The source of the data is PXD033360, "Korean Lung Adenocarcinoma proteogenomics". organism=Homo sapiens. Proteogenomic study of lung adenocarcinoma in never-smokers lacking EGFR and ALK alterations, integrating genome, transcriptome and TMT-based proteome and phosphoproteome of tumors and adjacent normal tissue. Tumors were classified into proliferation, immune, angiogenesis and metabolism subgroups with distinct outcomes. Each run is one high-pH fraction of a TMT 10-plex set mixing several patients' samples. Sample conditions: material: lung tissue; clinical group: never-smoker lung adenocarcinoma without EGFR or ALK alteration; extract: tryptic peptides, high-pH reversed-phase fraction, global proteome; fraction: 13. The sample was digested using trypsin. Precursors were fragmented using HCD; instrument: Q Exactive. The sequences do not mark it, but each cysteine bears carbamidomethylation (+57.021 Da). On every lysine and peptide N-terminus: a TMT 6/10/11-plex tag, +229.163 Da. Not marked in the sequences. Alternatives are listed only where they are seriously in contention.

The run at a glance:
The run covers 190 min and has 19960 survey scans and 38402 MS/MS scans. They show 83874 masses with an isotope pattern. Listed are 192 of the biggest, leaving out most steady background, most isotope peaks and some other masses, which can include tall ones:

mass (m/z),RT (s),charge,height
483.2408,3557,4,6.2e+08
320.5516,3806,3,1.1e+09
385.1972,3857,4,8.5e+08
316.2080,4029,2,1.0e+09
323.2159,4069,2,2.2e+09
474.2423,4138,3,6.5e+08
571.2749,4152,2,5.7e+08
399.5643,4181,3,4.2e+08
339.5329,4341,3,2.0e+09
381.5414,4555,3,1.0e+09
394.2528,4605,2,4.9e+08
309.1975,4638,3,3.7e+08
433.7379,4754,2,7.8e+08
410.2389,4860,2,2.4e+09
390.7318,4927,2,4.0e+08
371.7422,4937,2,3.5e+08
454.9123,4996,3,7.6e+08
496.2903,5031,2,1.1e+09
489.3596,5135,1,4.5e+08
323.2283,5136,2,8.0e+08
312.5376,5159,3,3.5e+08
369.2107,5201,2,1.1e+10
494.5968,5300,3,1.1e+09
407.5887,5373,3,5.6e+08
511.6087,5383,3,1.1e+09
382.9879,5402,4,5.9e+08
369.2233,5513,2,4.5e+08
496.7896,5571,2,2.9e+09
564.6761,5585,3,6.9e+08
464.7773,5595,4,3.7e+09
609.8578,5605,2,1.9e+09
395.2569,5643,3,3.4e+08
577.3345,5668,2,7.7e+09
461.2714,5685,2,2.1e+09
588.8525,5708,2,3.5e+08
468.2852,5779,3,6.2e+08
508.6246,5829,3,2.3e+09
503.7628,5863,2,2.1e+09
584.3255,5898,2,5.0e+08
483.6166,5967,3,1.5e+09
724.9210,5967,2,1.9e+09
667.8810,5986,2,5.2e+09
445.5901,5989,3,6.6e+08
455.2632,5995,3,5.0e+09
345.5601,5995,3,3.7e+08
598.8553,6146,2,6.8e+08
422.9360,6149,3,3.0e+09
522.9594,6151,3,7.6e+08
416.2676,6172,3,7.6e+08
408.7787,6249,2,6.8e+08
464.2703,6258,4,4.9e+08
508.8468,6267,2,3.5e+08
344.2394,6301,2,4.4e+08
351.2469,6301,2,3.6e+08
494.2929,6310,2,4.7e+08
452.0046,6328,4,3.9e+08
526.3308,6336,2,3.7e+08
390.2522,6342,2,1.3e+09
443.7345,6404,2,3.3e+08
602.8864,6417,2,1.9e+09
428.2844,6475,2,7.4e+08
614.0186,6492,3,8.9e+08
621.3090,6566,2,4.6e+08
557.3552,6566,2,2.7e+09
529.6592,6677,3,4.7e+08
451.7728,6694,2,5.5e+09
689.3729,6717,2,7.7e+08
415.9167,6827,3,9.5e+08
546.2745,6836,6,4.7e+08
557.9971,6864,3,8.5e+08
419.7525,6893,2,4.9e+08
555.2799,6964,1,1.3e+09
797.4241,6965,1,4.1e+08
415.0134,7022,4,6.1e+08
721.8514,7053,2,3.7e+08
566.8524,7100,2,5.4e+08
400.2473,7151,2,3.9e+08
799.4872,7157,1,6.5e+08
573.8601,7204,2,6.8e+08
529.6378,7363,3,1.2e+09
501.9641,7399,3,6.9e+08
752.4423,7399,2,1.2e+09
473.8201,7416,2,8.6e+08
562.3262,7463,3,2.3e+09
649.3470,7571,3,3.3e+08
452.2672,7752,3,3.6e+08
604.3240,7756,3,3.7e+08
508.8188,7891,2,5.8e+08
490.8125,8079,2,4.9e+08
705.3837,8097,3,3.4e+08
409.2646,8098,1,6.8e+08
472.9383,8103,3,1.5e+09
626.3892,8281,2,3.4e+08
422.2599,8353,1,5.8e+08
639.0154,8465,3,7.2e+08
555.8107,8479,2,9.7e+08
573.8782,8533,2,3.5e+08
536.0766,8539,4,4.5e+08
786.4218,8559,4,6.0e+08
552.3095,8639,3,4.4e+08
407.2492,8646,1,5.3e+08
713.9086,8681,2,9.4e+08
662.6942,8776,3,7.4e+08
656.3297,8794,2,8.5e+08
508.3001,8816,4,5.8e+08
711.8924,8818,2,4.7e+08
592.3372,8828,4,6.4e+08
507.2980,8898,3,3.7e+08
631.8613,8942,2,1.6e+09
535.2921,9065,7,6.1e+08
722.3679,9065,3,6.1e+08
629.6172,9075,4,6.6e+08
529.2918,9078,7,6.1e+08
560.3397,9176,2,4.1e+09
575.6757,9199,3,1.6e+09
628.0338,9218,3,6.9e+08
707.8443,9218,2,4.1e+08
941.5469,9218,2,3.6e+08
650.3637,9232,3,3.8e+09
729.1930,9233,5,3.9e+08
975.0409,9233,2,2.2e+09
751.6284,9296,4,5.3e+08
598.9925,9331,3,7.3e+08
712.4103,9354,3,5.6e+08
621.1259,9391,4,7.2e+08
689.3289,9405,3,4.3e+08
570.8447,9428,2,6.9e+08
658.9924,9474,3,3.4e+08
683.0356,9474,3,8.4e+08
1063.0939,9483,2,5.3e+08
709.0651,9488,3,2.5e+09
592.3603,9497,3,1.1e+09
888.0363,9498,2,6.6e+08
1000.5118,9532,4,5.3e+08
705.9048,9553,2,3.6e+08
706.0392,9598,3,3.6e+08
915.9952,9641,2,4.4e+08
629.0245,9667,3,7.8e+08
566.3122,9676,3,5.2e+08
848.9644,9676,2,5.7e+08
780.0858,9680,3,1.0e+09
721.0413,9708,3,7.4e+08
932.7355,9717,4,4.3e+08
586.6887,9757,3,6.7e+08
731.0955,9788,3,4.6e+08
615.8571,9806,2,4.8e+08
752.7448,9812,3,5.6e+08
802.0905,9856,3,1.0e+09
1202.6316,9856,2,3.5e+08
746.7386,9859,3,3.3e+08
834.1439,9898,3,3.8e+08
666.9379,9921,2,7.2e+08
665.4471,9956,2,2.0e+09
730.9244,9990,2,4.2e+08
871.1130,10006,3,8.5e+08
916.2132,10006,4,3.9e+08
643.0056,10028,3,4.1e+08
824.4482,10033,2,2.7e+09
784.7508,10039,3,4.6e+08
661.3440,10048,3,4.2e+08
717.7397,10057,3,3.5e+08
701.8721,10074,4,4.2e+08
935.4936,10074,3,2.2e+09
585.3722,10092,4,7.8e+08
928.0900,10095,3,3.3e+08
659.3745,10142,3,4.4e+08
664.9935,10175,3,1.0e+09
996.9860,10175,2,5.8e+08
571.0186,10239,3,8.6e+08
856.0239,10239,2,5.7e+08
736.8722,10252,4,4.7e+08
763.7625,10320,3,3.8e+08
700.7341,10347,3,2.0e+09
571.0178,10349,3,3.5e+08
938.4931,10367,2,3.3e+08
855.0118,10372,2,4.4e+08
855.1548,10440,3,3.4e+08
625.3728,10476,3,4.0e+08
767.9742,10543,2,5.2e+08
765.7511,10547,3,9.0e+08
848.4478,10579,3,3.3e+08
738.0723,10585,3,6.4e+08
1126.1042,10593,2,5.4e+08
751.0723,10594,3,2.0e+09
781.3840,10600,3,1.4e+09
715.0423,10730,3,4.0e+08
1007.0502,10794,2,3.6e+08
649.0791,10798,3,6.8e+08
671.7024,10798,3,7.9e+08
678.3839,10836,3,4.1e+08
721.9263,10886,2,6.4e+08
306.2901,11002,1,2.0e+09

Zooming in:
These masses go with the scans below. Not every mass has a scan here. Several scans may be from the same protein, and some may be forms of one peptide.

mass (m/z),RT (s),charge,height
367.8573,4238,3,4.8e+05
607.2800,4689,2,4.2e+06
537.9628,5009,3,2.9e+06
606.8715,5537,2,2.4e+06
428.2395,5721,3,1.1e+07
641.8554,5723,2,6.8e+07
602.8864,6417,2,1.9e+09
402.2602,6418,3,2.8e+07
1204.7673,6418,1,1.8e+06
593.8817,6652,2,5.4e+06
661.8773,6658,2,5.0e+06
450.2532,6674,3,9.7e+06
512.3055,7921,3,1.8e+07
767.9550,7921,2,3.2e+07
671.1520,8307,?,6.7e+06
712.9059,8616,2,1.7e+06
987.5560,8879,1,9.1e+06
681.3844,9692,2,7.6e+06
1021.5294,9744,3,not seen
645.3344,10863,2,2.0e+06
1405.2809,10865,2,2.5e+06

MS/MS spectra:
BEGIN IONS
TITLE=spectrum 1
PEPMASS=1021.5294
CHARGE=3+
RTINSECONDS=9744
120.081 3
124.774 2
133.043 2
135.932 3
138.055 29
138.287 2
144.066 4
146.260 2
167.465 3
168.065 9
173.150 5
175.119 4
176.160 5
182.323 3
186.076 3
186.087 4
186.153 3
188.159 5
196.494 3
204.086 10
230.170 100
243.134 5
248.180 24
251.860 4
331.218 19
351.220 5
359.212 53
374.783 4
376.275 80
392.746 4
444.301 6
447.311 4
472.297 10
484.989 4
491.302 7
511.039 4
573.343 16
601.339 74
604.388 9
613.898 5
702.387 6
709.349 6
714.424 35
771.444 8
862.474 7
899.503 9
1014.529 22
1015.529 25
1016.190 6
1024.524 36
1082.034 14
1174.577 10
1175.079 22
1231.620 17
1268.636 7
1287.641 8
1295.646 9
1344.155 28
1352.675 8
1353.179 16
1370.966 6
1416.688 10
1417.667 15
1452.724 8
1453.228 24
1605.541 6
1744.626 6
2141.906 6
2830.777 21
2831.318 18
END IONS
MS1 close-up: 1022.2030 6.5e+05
Annotated peaks:
m/z 376.275: y1 +K
m/z 491.302: y2 +D
m/z 604.388: y3 +L
m/z 862.474: y5 +EE
m/z 702.387: y10^2
m/z 1024.524: y15^2
m/z 1082.034: y16^2 +D
m/z 1295.646: y20^2
m/z 359.212: b1 +E
m/z 472.297: b2 +L
m/z 601.339: b3 +E
m/z 714.424: b4 +I
m/z 771.444: b5 +G
m/z 899.503: b6 +Q
m/z 1014.529: b7 +D
m/z 1287.641: b9 +CL
m/z 1416.688: b10 +E
m/z 331.218: a1
m/z 444.301: a2
m/z 573.343: a3
m/z 1015.529: precursor-NH3^3
m/z 186.087: int. GQ
m/z 243.134: int. LE
m/z 133.043: immonium C(cam)
m/z 230.170: cleaved tag
What it could be:
#1 ELEIGQDCLELELGQSREELDK with an M+1 precursor (prob. 99%)
From: Tight junction-associated protein 1 (TJAP1, Q5JTD0)

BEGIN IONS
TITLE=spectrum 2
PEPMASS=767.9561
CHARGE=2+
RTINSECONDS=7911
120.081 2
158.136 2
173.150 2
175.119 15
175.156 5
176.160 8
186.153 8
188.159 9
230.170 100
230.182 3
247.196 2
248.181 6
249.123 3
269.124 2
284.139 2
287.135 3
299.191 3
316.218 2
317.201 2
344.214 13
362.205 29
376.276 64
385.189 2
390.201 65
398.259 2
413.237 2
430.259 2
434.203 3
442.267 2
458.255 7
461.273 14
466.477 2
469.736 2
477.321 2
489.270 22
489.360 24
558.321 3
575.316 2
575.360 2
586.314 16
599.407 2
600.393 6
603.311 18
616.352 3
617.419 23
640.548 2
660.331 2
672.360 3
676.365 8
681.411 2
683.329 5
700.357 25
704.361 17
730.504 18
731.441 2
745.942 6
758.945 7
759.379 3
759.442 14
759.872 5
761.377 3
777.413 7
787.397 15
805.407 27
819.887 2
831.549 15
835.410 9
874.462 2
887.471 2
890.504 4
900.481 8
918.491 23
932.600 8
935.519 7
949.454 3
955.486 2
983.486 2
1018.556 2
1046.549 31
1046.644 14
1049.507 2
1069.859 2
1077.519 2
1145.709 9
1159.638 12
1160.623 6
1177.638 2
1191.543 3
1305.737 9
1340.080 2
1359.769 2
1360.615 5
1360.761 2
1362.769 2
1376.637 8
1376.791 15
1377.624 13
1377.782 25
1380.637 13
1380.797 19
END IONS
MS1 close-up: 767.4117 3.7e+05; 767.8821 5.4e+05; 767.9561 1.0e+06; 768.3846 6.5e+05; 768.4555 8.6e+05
Annotated peaks:
m/z 376.276: y1 +K
m/z 489.360: y2 +I
m/z 617.419: y3 +Q
m/z 730.504: y4 +L
m/z 831.549: y5 +T
m/z 932.600: y6 +T
m/z 1046.644: y7 +N
m/z 1145.709: y8 +V
m/z 390.201: b1 +C
m/z 489.270: b2 +V
m/z 603.311: b3 +N
m/z 704.361: b4 +T
m/z 805.407: b5 +T
m/z 918.491: b6 +L
m/z 1046.549: b7 +Q
m/z 1159.638: b8 +I
m/z 599.407: y3-H2O
m/z 600.393: y3-NH3
m/z 787.397: b5-H2O
m/z 900.481: b6-H2O
m/z 362.205: a1
m/z 461.273: a2
m/z 575.316: a3
m/z 676.365: a4
m/z 777.413: a5
m/z 1018.556: a7
m/z 758.945: precursor-H2O^2
m/z 759.442: precursor-NH3^2
m/z 230.170: cleaved tag
What it could be:
#1 CVNTTLQIK (prob. 99%)
From: Adenylyl cyclase-associated protein 1 (CAP1, Q01518)

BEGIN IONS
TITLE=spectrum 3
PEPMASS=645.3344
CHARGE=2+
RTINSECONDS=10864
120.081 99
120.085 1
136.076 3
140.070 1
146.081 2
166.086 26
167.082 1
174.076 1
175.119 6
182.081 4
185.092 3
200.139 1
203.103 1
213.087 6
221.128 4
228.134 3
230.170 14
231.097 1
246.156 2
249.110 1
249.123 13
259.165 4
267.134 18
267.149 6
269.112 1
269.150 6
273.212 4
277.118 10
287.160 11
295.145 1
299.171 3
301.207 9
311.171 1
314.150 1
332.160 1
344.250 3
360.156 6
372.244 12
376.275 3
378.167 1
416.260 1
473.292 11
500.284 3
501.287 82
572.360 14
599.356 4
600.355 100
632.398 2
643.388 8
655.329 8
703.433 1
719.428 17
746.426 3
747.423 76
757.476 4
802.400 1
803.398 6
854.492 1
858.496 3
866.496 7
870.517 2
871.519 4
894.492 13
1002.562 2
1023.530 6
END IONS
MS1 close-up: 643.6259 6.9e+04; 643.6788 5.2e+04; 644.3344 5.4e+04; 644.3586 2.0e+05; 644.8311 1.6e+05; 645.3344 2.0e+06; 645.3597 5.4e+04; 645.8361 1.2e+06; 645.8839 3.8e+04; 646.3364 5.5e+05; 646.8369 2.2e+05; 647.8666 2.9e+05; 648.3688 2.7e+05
Annotated peaks:
m/z 166.086: y1 +F
m/z 267.134: y2 +T
m/z 301.207: b1 +A
m/z 372.244: b2 +A
m/z 501.287: b3 +E
m/z 600.355: b4 +V
m/z 747.423: b5 +F
m/z 894.492: b6 +F
m/z 1023.530: b7 +E
m/z 249.123: y2-H2O
m/z 378.167: y3-H2O
m/z 273.212: a1
m/z 344.250: a2
m/z 473.292: a3
m/z 572.360: a4
m/z 719.428: a5
m/z 866.496: a6
m/z 203.103: int. ET-CO
m/z 213.087: int. ET-H2O
m/z 231.097: int. ET
m/z 267.149: int. FF-CO
m/z 277.118: int. FE
m/z 295.145: int. FF
m/z 120.081: immonium F
m/z 230.170: cleaved tag
What it could be:
#1 AAEVFFETF (prob. 99%)
From: Beta-centractin (ACTR1B, P42025) (or a close relative)

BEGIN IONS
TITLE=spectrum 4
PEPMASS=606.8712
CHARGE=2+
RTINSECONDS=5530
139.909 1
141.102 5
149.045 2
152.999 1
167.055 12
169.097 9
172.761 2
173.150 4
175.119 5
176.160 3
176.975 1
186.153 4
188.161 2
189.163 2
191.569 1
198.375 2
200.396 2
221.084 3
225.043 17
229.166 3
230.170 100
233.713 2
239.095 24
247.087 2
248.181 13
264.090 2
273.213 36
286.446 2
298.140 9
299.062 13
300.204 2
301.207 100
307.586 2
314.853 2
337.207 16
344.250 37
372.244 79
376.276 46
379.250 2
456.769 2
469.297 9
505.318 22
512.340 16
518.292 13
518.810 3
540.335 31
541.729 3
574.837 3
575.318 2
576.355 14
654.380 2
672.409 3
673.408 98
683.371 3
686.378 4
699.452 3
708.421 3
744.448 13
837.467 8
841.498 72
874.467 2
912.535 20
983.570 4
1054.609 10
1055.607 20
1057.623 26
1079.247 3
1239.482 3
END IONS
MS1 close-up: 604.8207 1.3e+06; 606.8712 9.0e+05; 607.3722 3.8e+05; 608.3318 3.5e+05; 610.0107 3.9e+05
Annotated peaks:
m/z 376.276: y1 +K
m/z 505.318: y2 +E
m/z 576.355: y3 +A
m/z 673.408: y4 +P
m/z 337.207: y4^2
m/z 744.448: y5 +A
m/z 841.498: y6 +P
m/z 912.535: y7 +A
m/z 456.769: y7^2
m/z 301.207: b1 +A
m/z 372.244: b2 +A
m/z 469.297: b3 +P
m/z 540.335: b4 +A
m/z 708.421: b6 +PA
m/z 837.467: b7 +E
m/z 273.213: a1
m/z 344.250: a2
m/z 512.340: a4
m/z 141.102: int. AP-CO
m/z 169.097: int. AP
m/z 298.140: int. PAE
m/z 230.170: cleaved tag
What it could be:
#1 AAPAPAEK (prob. 99%)
From: Histone H1.4 (H1-4, P10412)

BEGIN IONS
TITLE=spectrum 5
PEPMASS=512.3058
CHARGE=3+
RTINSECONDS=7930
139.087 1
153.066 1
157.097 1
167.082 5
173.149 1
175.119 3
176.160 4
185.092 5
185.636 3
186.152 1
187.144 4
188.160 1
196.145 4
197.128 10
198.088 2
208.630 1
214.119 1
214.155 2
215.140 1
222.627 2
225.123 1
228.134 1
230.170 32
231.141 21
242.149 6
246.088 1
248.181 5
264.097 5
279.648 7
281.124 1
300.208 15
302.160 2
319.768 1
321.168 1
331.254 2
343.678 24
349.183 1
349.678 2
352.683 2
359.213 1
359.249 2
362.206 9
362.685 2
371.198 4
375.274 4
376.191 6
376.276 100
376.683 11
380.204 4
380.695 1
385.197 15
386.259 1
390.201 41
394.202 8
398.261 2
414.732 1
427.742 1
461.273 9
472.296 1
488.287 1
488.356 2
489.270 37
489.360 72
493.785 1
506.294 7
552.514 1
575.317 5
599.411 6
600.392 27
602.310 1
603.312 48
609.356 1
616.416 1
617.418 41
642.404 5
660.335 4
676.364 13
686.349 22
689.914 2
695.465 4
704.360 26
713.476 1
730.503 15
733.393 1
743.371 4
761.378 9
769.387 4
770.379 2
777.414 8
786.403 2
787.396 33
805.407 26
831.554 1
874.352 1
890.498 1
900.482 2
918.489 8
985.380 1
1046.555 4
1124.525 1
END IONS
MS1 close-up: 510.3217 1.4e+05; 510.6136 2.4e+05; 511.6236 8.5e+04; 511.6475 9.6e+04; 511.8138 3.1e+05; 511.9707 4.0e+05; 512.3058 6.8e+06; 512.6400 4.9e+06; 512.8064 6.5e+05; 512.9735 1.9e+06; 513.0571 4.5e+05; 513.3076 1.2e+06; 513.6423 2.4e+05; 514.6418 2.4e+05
Same neutral mass as scan 2, at another charge and at about the same time. Shared peaks include that scan's b5, b6, b7, y1, y2, y3, y4 and y5.
Annotated peaks:
m/z 376.276: y1 +K
m/z 489.360: y2 +I
m/z 617.418: y3 +Q
m/z 730.503: y4 +L
m/z 831.554: y5 +T
m/z 390.201: b1 +C
m/z 489.270: b2 +V
m/z 603.312: b3 +N
m/z 704.360: b4 +T
m/z 805.407: b5 +T
m/z 918.489: b6 +L
m/z 1046.555: b7 +Q
m/z 359.249: y1-NH3
m/z 599.411: y3-H2O
m/z 600.392: y3-NH3
m/z 713.476: y4-NH3
m/z 686.349: b4-H2O
m/z 787.396: b5-H2O
m/z 900.482: b6-H2O
m/z 362.206: a1
m/z 461.273: a2
m/z 575.317: a3
m/z 676.364: a4
m/z 777.414: a5
m/z 890.498: a6
m/z 187.144: int. TL-CO
m/z 197.128: int. TL-H2O
m/z 214.119: int. VN
m/z 214.155: int. LQ-CO
m/z 215.140: int. TL
m/z 242.149: int. LQ
m/z 230.170: cleaved tag
What it could be:
#1 CVNTTLQIK (prob. 99%)
From: Adenylyl cyclase-associated protein 1 (CAP1, Q01518)

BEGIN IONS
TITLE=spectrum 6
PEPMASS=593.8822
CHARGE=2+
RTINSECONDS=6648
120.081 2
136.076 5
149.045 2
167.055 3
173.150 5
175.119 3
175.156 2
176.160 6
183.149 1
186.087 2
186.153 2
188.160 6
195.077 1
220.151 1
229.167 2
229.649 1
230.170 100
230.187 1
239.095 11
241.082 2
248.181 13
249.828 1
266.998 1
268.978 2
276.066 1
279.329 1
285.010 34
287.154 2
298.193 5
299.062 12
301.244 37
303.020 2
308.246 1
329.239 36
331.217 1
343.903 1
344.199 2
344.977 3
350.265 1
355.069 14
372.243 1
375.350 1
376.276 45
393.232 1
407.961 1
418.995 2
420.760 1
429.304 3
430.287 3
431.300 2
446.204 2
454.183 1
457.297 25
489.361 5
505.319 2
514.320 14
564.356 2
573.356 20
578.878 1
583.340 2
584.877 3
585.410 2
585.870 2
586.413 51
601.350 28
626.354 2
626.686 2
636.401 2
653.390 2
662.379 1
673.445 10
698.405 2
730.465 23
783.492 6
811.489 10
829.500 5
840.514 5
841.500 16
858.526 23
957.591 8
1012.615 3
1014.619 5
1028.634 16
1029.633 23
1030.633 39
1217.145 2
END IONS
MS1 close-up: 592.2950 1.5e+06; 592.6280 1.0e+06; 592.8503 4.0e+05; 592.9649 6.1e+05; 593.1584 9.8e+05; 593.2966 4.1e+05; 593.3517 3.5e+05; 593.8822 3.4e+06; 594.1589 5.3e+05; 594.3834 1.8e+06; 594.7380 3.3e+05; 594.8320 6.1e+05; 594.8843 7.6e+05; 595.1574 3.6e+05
Annotated peaks:
m/z 376.276: y1 +K
m/z 489.361: y2 +L
m/z 586.413: y3 +P
m/z 673.445: y4 +S
m/z 730.465: y5 +G
m/z 858.526: y6 +Q
m/z 329.239: b1 +V
m/z 457.297: b2 +Q
m/z 514.320: b3 +G
m/z 601.350: b4 +S
m/z 698.405: b5 +P
m/z 811.489: b6 +L
m/z 840.514: y6-H2O
m/z 841.500: y6-NH3
m/z 420.760: y6-H2O^2
m/z 583.340: b4-H2O
m/z 301.244: a1
m/z 429.304: a2
m/z 573.356: a4
m/z 783.492: a6
m/z 584.877: precursor-H2O^2
m/z 186.087: int. QG
m/z 230.170: cleaved tag
What it could be:
#1 VQGSPLK (prob. 99%)
From: A-kinase anchor protein 12 (AKAP12, Q02952)

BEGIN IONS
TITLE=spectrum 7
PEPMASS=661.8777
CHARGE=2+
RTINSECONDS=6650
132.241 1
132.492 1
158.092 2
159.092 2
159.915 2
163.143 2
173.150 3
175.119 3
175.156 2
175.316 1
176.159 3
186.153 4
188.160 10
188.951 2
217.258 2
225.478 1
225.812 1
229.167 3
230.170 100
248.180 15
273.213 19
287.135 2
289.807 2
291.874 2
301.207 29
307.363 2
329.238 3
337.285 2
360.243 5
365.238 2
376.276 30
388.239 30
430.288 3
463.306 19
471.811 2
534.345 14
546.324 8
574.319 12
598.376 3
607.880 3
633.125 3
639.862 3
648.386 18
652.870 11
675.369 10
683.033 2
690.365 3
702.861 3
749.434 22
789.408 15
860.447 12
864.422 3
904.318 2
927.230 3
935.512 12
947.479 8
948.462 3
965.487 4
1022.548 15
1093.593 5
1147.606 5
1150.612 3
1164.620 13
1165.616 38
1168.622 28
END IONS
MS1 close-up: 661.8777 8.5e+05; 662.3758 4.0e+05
Annotated peaks:
m/z 376.276: y1 +K
m/z 463.306: y2 +S
m/z 534.345: y3 +A
m/z 648.386: y4 +N
m/z 749.434: y5 +T
m/z 935.512: y6 +W
m/z 1022.548: y7 +S
m/z 301.207: b1 +A
m/z 388.239: b2 +S
m/z 574.319: b3 +W
m/z 675.369: b4 +T
m/z 789.408: b5 +N
m/z 860.447: b6 +A
m/z 947.479: b7 +S
m/z 273.213: a1
m/z 360.243: a2
m/z 546.324: a3
m/z 652.870: precursor-H2O^2
m/z 287.135: int. TNA
m/z 159.092: immonium W
m/z 230.170: cleaved tag
What it could be:
#1 ASWTNASK (prob. 99%)
From: Ubiquitin carboxyl-terminal hydrolase 9X (USP9X, Q93008) (or a close relative)

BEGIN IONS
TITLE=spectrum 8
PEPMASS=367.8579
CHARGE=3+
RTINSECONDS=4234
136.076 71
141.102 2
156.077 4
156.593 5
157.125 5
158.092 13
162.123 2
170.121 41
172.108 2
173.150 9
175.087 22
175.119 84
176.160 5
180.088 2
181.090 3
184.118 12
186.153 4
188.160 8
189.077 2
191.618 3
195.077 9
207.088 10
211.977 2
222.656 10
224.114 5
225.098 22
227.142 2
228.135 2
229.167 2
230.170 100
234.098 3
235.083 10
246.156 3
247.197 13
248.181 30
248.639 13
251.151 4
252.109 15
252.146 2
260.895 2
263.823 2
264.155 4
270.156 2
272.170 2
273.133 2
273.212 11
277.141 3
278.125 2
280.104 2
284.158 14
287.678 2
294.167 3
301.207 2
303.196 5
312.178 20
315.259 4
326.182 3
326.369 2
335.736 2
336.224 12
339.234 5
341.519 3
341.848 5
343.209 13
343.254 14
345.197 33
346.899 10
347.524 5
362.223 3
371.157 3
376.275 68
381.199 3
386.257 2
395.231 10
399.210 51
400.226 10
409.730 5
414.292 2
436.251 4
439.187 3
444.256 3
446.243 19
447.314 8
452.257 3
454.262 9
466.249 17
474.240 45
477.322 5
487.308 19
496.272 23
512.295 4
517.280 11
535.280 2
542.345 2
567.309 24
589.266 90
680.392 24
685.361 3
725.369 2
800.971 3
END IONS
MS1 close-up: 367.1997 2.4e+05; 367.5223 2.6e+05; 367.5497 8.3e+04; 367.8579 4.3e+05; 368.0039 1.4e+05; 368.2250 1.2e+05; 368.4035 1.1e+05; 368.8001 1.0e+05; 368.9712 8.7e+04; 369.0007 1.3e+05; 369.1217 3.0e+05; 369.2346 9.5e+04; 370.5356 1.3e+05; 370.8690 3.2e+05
Annotated peaks: -
What it could be: no reliable match

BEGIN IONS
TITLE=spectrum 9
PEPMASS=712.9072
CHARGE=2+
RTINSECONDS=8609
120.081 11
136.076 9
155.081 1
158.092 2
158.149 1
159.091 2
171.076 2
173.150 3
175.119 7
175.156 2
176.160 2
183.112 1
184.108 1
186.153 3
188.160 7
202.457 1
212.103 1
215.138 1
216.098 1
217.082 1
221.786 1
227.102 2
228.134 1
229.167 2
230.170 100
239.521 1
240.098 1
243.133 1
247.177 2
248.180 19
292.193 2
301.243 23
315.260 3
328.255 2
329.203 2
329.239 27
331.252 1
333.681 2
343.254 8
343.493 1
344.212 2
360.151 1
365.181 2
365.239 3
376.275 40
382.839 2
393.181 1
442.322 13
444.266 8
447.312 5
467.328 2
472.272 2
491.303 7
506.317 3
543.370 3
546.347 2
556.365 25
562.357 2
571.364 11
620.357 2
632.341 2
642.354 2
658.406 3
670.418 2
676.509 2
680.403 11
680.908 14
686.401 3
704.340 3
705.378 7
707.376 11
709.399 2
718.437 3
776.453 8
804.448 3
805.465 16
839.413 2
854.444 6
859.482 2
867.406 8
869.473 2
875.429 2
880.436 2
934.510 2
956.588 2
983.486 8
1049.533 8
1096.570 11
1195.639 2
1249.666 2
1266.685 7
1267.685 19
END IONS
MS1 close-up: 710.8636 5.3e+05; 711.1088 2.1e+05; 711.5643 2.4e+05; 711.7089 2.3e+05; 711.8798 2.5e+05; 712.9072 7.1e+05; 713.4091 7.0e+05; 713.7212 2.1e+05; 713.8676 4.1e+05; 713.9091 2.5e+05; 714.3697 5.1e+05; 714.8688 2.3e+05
Annotated peaks:
m/z 376.275: y1 +K
m/z 491.303: y2 +D
m/z 707.376: y4 +SE
m/z 854.444: y5 +F
m/z 983.486: y6 +E
m/z 1096.570: y7 +I
m/z 329.239: b1 +V
m/z 442.322: b2 +I
m/z 571.364: b3 +E
m/z 718.437: b4 +F
m/z 805.465: b5 +S
m/z 934.510: b6 +E
m/z 1049.533: b7 +D
m/z 301.243: a1
m/z 543.370: a3
m/z 120.081: immonium F
m/z 230.170: cleaved tag
What it could be:
#1 VIEFSEDK (prob. 99%)
From: Tight junction-associated protein 1 (TJAP1, Q5JTD0)

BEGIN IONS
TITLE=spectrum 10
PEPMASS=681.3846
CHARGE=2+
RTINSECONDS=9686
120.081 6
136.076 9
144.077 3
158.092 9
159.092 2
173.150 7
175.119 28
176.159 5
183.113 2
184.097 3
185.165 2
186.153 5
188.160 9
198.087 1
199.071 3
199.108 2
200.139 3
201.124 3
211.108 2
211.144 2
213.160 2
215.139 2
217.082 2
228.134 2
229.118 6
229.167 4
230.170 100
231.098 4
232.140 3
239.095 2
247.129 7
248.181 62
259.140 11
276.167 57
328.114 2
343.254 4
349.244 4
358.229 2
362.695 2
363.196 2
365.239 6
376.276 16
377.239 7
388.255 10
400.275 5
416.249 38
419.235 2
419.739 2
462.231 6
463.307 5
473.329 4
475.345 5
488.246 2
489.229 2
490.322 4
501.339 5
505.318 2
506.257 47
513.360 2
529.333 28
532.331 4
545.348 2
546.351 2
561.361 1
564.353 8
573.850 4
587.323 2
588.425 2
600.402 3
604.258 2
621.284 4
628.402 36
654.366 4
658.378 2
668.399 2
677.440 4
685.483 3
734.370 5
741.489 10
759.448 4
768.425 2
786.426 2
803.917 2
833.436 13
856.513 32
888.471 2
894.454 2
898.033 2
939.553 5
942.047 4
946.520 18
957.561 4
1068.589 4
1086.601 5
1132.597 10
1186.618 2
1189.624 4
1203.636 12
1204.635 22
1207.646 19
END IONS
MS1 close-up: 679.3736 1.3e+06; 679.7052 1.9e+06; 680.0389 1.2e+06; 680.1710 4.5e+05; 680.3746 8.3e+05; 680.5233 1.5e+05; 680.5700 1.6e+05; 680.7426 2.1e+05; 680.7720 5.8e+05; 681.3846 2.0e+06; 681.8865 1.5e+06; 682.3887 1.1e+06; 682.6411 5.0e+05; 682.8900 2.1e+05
Annotated peaks:
m/z 175.119: y1 +R
m/z 276.167: y2 +T
m/z 506.257: y4 +TE
m/z 621.284: y5 +D
m/z 734.370: y6 +L
m/z 833.436: y7 +V
m/z 946.520: y8 +L
m/z 416.249: b1 +W
m/z 529.333: b2 +L
m/z 628.402: b3 +V
m/z 741.489: b4 +L
m/z 856.513: b5 +D
m/z 957.561: b6 +T
m/z 1086.601: b7 +E
m/z 158.092: y1-NH3
m/z 259.140: y2-NH3
m/z 488.246: y4-H2O
m/z 489.229: y4-NH3
m/z 604.258: y5-NH3
m/z 939.553: b6-H2O
m/z 1068.589: b7-H2O
m/z 388.255: a1
m/z 501.339: a2
m/z 600.402: a3
m/z 185.165: int. LV-CO
m/z 199.071: int. DT-H2O
m/z 201.124: int. LD-CO
m/z 213.160: int. LV
m/z 217.082: int. DT
m/z 229.118: int. LD
m/z 231.098: int. TE
m/z 159.092: immonium W
m/z 230.170: cleaved tag
What it could be:
#1 WLVLDTETR (prob. 99%)
From: Echinoderm microtubule-associated protein-like 3 (EML3, Q32P44)

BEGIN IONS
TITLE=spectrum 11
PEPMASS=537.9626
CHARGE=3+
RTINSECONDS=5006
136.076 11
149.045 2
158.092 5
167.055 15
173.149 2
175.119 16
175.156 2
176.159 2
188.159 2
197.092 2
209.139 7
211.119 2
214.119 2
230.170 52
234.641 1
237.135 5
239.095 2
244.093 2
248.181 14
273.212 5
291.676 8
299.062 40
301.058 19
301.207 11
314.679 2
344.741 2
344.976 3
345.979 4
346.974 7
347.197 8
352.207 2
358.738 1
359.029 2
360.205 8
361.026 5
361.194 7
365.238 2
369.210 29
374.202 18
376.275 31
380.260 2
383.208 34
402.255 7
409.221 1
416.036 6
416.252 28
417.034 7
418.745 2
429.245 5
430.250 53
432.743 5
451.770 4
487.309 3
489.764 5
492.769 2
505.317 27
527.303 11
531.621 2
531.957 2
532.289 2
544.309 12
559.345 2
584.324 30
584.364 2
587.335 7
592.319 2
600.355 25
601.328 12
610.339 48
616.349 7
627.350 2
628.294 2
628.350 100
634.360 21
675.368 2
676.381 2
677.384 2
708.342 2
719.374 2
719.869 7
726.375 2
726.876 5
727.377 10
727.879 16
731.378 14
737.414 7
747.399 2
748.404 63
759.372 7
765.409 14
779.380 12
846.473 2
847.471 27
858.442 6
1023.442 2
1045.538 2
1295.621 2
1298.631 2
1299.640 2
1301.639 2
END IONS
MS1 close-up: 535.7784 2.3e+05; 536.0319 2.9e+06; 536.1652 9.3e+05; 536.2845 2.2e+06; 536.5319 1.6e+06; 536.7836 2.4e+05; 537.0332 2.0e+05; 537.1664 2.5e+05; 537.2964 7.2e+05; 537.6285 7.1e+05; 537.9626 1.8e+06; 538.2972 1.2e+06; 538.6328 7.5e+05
Annotated peaks:
m/z 376.275: y1 +K
m/z 505.317: y2 +E
m/z 634.360: y3 +E
m/z 748.404: y4 +N
m/z 847.471: y5 +V
m/z 492.769: y6^2 +H
m/z 301.207: b1 +A
m/z 430.250: b2 +E
m/z 527.303: b3 +P
m/z 628.350: b4 +T
m/z 765.409: b5 +H
m/z 383.208: b5^2
m/z 432.743: b6^2 +V
m/z 489.764: b7^2 +N
m/z 487.309: y2-H2O
m/z 616.349: y3-H2O
m/z 731.378: y4-NH3
m/z 610.339: b4-H2O
m/z 747.399: b5-H2O
m/z 374.202: b5-H2O^2
m/z 846.473: b6-H2O
m/z 273.212: a1
m/z 402.255: a2
m/z 600.355: a4
m/z 737.414: a5
m/z 531.957: precursor-H2O^3
m/z 532.289: precursor-NH3^3
m/z 209.139: int. HV-CO
m/z 214.119: int. VN
m/z 237.135: int. HV
m/z 244.093: int. NE
m/z 230.170: cleaved tag
What it could be:
#1 AEPTHVNEEK (prob. 99%)
From: A-kinase anchor protein 12 (AKAP12, Q02952)

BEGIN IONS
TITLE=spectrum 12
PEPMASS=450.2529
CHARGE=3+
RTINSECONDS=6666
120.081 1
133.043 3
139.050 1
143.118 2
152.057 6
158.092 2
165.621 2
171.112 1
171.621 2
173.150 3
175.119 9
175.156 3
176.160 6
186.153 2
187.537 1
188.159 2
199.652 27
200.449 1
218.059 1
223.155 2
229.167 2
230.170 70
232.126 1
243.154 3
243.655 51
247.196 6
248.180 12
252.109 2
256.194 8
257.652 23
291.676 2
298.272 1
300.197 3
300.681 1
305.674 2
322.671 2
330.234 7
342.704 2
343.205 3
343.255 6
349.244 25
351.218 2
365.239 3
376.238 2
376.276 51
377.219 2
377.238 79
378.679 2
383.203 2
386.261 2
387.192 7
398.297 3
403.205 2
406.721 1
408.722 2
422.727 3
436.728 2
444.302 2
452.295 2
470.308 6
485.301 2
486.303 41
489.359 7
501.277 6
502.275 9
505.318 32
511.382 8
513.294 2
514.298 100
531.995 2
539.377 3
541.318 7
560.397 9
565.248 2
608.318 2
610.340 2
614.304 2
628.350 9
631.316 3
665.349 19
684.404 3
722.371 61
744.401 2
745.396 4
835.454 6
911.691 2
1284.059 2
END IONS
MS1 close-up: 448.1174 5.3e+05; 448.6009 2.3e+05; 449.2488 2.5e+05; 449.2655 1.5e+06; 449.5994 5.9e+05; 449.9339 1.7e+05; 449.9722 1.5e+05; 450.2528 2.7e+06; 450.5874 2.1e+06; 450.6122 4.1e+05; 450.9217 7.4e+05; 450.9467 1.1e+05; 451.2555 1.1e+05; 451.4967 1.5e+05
Annotated peaks:
m/z 376.276: y1 +K
m/z 505.318: y2 +E
m/z 665.349: y3 +C
m/z 722.371: y4 +G
m/z 835.454: y5 +I
m/z 377.238: b1 +F
m/z 514.298: b2 +H
m/z 257.652: b2^2
m/z 684.404: b4 +IG
m/z 342.704: b4^2
m/z 349.244: a1
m/z 486.303: a2
m/z 143.118: int. IG-CO
m/z 171.112: int. IG
m/z 218.059: int. GC
m/z 120.081: immonium F
m/z 133.043: immonium C(cam)
m/z 230.170: cleaved tag
What it could be:
#1 FHIGCEK (prob. 99%)
From: Ubiquitin carboxyl-terminal hydrolase 9X (USP9X, Q93008)

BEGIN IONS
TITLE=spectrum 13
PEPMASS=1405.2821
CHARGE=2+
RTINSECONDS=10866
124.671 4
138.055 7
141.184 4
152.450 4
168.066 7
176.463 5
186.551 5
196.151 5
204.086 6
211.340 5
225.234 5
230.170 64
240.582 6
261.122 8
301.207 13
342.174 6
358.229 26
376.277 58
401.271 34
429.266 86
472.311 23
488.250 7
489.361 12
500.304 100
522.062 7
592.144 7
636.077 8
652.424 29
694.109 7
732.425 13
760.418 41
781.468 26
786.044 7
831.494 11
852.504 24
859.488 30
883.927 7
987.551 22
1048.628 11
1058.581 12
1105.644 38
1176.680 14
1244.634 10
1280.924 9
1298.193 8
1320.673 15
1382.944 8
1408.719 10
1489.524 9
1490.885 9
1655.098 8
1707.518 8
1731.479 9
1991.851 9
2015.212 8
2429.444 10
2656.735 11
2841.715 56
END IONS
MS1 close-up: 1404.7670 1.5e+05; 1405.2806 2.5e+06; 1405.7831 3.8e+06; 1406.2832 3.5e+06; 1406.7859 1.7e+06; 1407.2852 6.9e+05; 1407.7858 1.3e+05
Annotated peaks:
m/z 376.277: y1 +K
m/z 489.361: y2 +L
m/z 652.424: y3 +Y
m/z 781.468: y4 +E
m/z 852.504: y5 +A
m/z 1048.628: y7 +PV
m/z 1105.644: y8 +G
m/z 1176.680: y9 +A
m/z 301.207: b1 +A
m/z 358.229: b2 +G
m/z 429.266: b3 +A
m/z 500.304: b4 +A
m/z 760.418: b6 +PY
m/z 859.488: b7 +V
m/z 987.551: b8 +Q
m/z 1058.581: b9 +A
m/z 1320.673: b11 +FD
m/z 401.271: a3
m/z 472.311: a4
m/z 732.425: a6
m/z 831.494: a7
m/z 261.122: int. PY
m/z 488.250: int. PYVQ
m/z 230.170: cleaved tag
What it could be:
#1 AGAAPYVQAFDSLLAGPVAEYLK (prob. 99%)
From: Adenylyl cyclase-associated protein 1 (CAP1, Q01518)

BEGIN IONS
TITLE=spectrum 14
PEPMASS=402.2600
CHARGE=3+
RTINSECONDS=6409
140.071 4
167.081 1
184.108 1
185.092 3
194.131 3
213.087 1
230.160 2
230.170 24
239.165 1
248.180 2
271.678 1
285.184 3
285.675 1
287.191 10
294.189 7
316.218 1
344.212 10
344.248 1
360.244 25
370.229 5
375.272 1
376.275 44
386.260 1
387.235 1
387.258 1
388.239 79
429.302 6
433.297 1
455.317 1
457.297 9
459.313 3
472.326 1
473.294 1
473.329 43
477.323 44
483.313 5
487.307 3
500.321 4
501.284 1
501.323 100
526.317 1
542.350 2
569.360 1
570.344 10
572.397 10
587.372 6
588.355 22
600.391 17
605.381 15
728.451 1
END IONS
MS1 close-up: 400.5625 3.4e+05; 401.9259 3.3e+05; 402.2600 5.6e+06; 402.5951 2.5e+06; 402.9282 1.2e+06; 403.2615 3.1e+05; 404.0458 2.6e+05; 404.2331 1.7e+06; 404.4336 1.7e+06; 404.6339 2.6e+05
Annotated peaks:
m/z 376.275: y1 +K
m/z 477.323: y2 +T
m/z 239.165: y2^2
m/z 605.381: y3 +Q
m/z 287.191: b1 +G
m/z 388.239: b2 +T
m/z 501.323: b3 +L
m/z 600.391: b4 +V
m/z 728.451: b5 +Q
m/z 459.313: y2-H2O
m/z 230.160: y2-H2O^2
m/z 587.372: y3-H2O
m/z 588.355: y3-NH3
m/z 294.189: y3-H2O^2
m/z 344.212: y4-NH3^2
m/z 370.229: b2-H2O
m/z 483.313: b3-H2O
m/z 360.244: a2
m/z 473.329: a3
m/z 572.397: a4
m/z 230.170: cleaved tag
What it could be:
#1 GTLVQTK (prob. 99%)
From: Histone H1.4 (H1-4, P10412) (or a close relative)

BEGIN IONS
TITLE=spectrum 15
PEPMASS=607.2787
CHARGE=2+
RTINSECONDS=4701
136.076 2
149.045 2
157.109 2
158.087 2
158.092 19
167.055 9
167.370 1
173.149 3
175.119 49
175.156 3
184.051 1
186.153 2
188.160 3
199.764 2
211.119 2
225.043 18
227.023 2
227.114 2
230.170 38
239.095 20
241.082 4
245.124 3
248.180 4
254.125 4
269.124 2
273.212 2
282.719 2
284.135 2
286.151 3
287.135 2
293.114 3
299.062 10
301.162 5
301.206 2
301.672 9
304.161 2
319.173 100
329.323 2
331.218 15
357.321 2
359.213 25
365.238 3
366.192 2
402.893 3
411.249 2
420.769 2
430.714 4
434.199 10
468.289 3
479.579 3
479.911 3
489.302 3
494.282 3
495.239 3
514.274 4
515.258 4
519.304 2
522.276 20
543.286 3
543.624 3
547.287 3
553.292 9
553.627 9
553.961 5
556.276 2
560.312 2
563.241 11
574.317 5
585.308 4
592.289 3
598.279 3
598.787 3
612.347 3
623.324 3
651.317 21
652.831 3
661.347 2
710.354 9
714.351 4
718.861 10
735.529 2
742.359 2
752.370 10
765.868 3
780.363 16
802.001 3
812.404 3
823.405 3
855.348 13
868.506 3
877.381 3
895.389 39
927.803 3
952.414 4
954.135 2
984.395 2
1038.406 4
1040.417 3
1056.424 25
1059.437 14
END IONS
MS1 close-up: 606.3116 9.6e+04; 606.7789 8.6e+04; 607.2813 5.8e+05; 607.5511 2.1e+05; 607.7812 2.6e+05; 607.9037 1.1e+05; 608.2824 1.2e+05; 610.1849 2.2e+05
Annotated peaks:
m/z 175.119: y1 +R
m/z 319.173: y3 +GS
m/z 434.199: y4 +D
m/z 563.241: y5 +E
m/z 855.348: y7 +YE
m/z 359.213: b1 +E
m/z 522.276: b2 +Y
m/z 651.317: b3 +E
m/z 780.363: b4 +E
m/z 895.389: b5 +D
m/z 952.414: b6 +G
m/z 157.109: y1-H2O
m/z 158.092: y1-NH3
m/z 245.124: y2-NH3
m/z 301.162: y3-H2O
m/z 877.381: b5-H2O
m/z 331.218: a1
m/z 494.282: a2
m/z 623.324: a3
m/z 752.370: a4
m/z 598.279: precursor-H2O^2
m/z 293.114: int. YE
m/z 136.076: immonium Y
m/z 230.170: cleaved tag
What it could be:
#1 EYEEDGSR (prob. 99%)
From: Beta-centractin (ACTR1B, P42025)

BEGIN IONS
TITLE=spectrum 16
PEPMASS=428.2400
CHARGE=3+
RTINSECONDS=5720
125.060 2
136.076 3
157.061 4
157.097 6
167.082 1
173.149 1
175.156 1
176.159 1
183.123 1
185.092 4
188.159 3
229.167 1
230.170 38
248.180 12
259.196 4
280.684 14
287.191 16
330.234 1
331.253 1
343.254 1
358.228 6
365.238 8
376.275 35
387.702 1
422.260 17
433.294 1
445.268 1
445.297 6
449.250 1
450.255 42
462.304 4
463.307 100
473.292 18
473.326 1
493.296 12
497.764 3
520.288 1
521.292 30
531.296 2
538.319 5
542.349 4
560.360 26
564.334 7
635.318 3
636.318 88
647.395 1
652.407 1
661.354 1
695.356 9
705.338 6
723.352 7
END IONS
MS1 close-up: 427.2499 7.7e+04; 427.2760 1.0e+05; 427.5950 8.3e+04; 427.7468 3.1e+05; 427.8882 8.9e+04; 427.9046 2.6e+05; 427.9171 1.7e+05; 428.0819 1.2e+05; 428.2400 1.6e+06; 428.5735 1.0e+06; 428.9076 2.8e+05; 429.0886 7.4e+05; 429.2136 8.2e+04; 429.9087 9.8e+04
Annotated peaks:
m/z 376.275: y1 +K
m/z 463.307: y2 +S
m/z 560.360: y3 +P
m/z 280.684: y3^2
m/z 647.395: y4 +S
m/z 287.191: b1 +G
m/z 450.255: b2 +Y
m/z 521.292: b3 +A
m/z 636.318: b4 +D
m/z 723.352: b5 +S
m/z 445.297: y2-H2O
m/z 542.349: y3-H2O
m/z 705.338: b5-H2O
m/z 259.196: a1
m/z 422.260: a2
m/z 493.296: a3
m/z 695.356: a5
m/z 157.097: int. SP-CO
m/z 167.082: int. SP-H2O
m/z 185.092: int. SP
m/z 136.076: immonium Y
m/z 230.170: cleaved tag
What it could be:
#1 GYADSPSK (prob. 99%)
From: Adenylyl cyclase-associated protein 1 (CAP1, Q01518)

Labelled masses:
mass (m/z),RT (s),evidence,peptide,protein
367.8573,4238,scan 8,not assigned,-
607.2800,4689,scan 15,EYEEDGSR,ACTR1B
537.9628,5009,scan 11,AEPTHVNEEK,AKAP12
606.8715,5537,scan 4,AAPAPAEK,H1-4
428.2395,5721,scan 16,GYADSPSK,CAP1
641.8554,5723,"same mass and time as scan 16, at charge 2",GYADSPSK,CAP1
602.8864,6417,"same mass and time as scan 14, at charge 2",GTLVQTK,H1-4 (or a close relative)
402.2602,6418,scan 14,GTLVQTK,H1-4 (or a close relative)
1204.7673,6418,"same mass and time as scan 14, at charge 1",GTLVQTK,H1-4 (or a close relative)
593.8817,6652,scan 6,VQGSPLK,AKAP12
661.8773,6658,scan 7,ASWTNASK,USP9X (or a close relative)
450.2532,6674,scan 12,FHIGCEK,USP9X
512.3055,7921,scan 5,CVNTTLQIK,CAP1
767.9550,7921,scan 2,CVNTTLQIK,CAP1
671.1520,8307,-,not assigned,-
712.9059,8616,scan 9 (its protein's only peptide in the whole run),VIEFSEDK,TJAP1 (rests on one peptide)
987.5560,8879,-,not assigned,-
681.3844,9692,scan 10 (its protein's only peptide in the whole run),WLVLDTETR,EML3 (rests on one peptide)
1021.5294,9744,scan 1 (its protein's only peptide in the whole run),ELEIGQDCLELELGQSREELDK with an M+1 precursor,TJAP1 (rests on one peptide)
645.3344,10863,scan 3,AAEVFFETF,ACTR1B (or a close relative)
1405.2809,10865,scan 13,AGAAPYVQAFDSLLAGPVAEYLK,CAP1

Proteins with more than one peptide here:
- Scans 1 and 9: 2 peptides of Tight junction-associated protein 1 (TJAP1, Q5JTD0). These scans cover residues 69-90 and 331-338 of its 557 residues.
- Scans 2, 5, 13 and 16: 3 peptides of Adenylyl cyclase-associated protein 1 (CAP1, Q01518). These scans cover residues 30-60 and 356-364 of its 475 residues.
- Scans 3 and 15: 2 peptides of Beta-centractin (ACTR1B, P42025). These scans cover residues 124-132 and 362-369 of its 376 residues. 1 of the peptides could also come from a close relative.
- Scans 4 and 14: 2 peptides of Histone H1.4 (H1-4, P10412). These scans cover residues 10-17 and 91-97 of its 219 residues. 1 of the peptides could also come from a close relative.
- Scans 6 and 11: 2 peptides of A-kinase anchor protein 12 (AKAP12, Q02952). These scans cover residues 511-517 and 1348-1357 of its 1782 residues.
- Scans 7 and 12: 2 peptides of Ubiquitin carboxyl-terminal hydrolase 9X (USP9X, Q93008). These scans cover residues 474-481 and 1447-1453 of its 2554 residues. 1 of the peptides could also come from a close relative.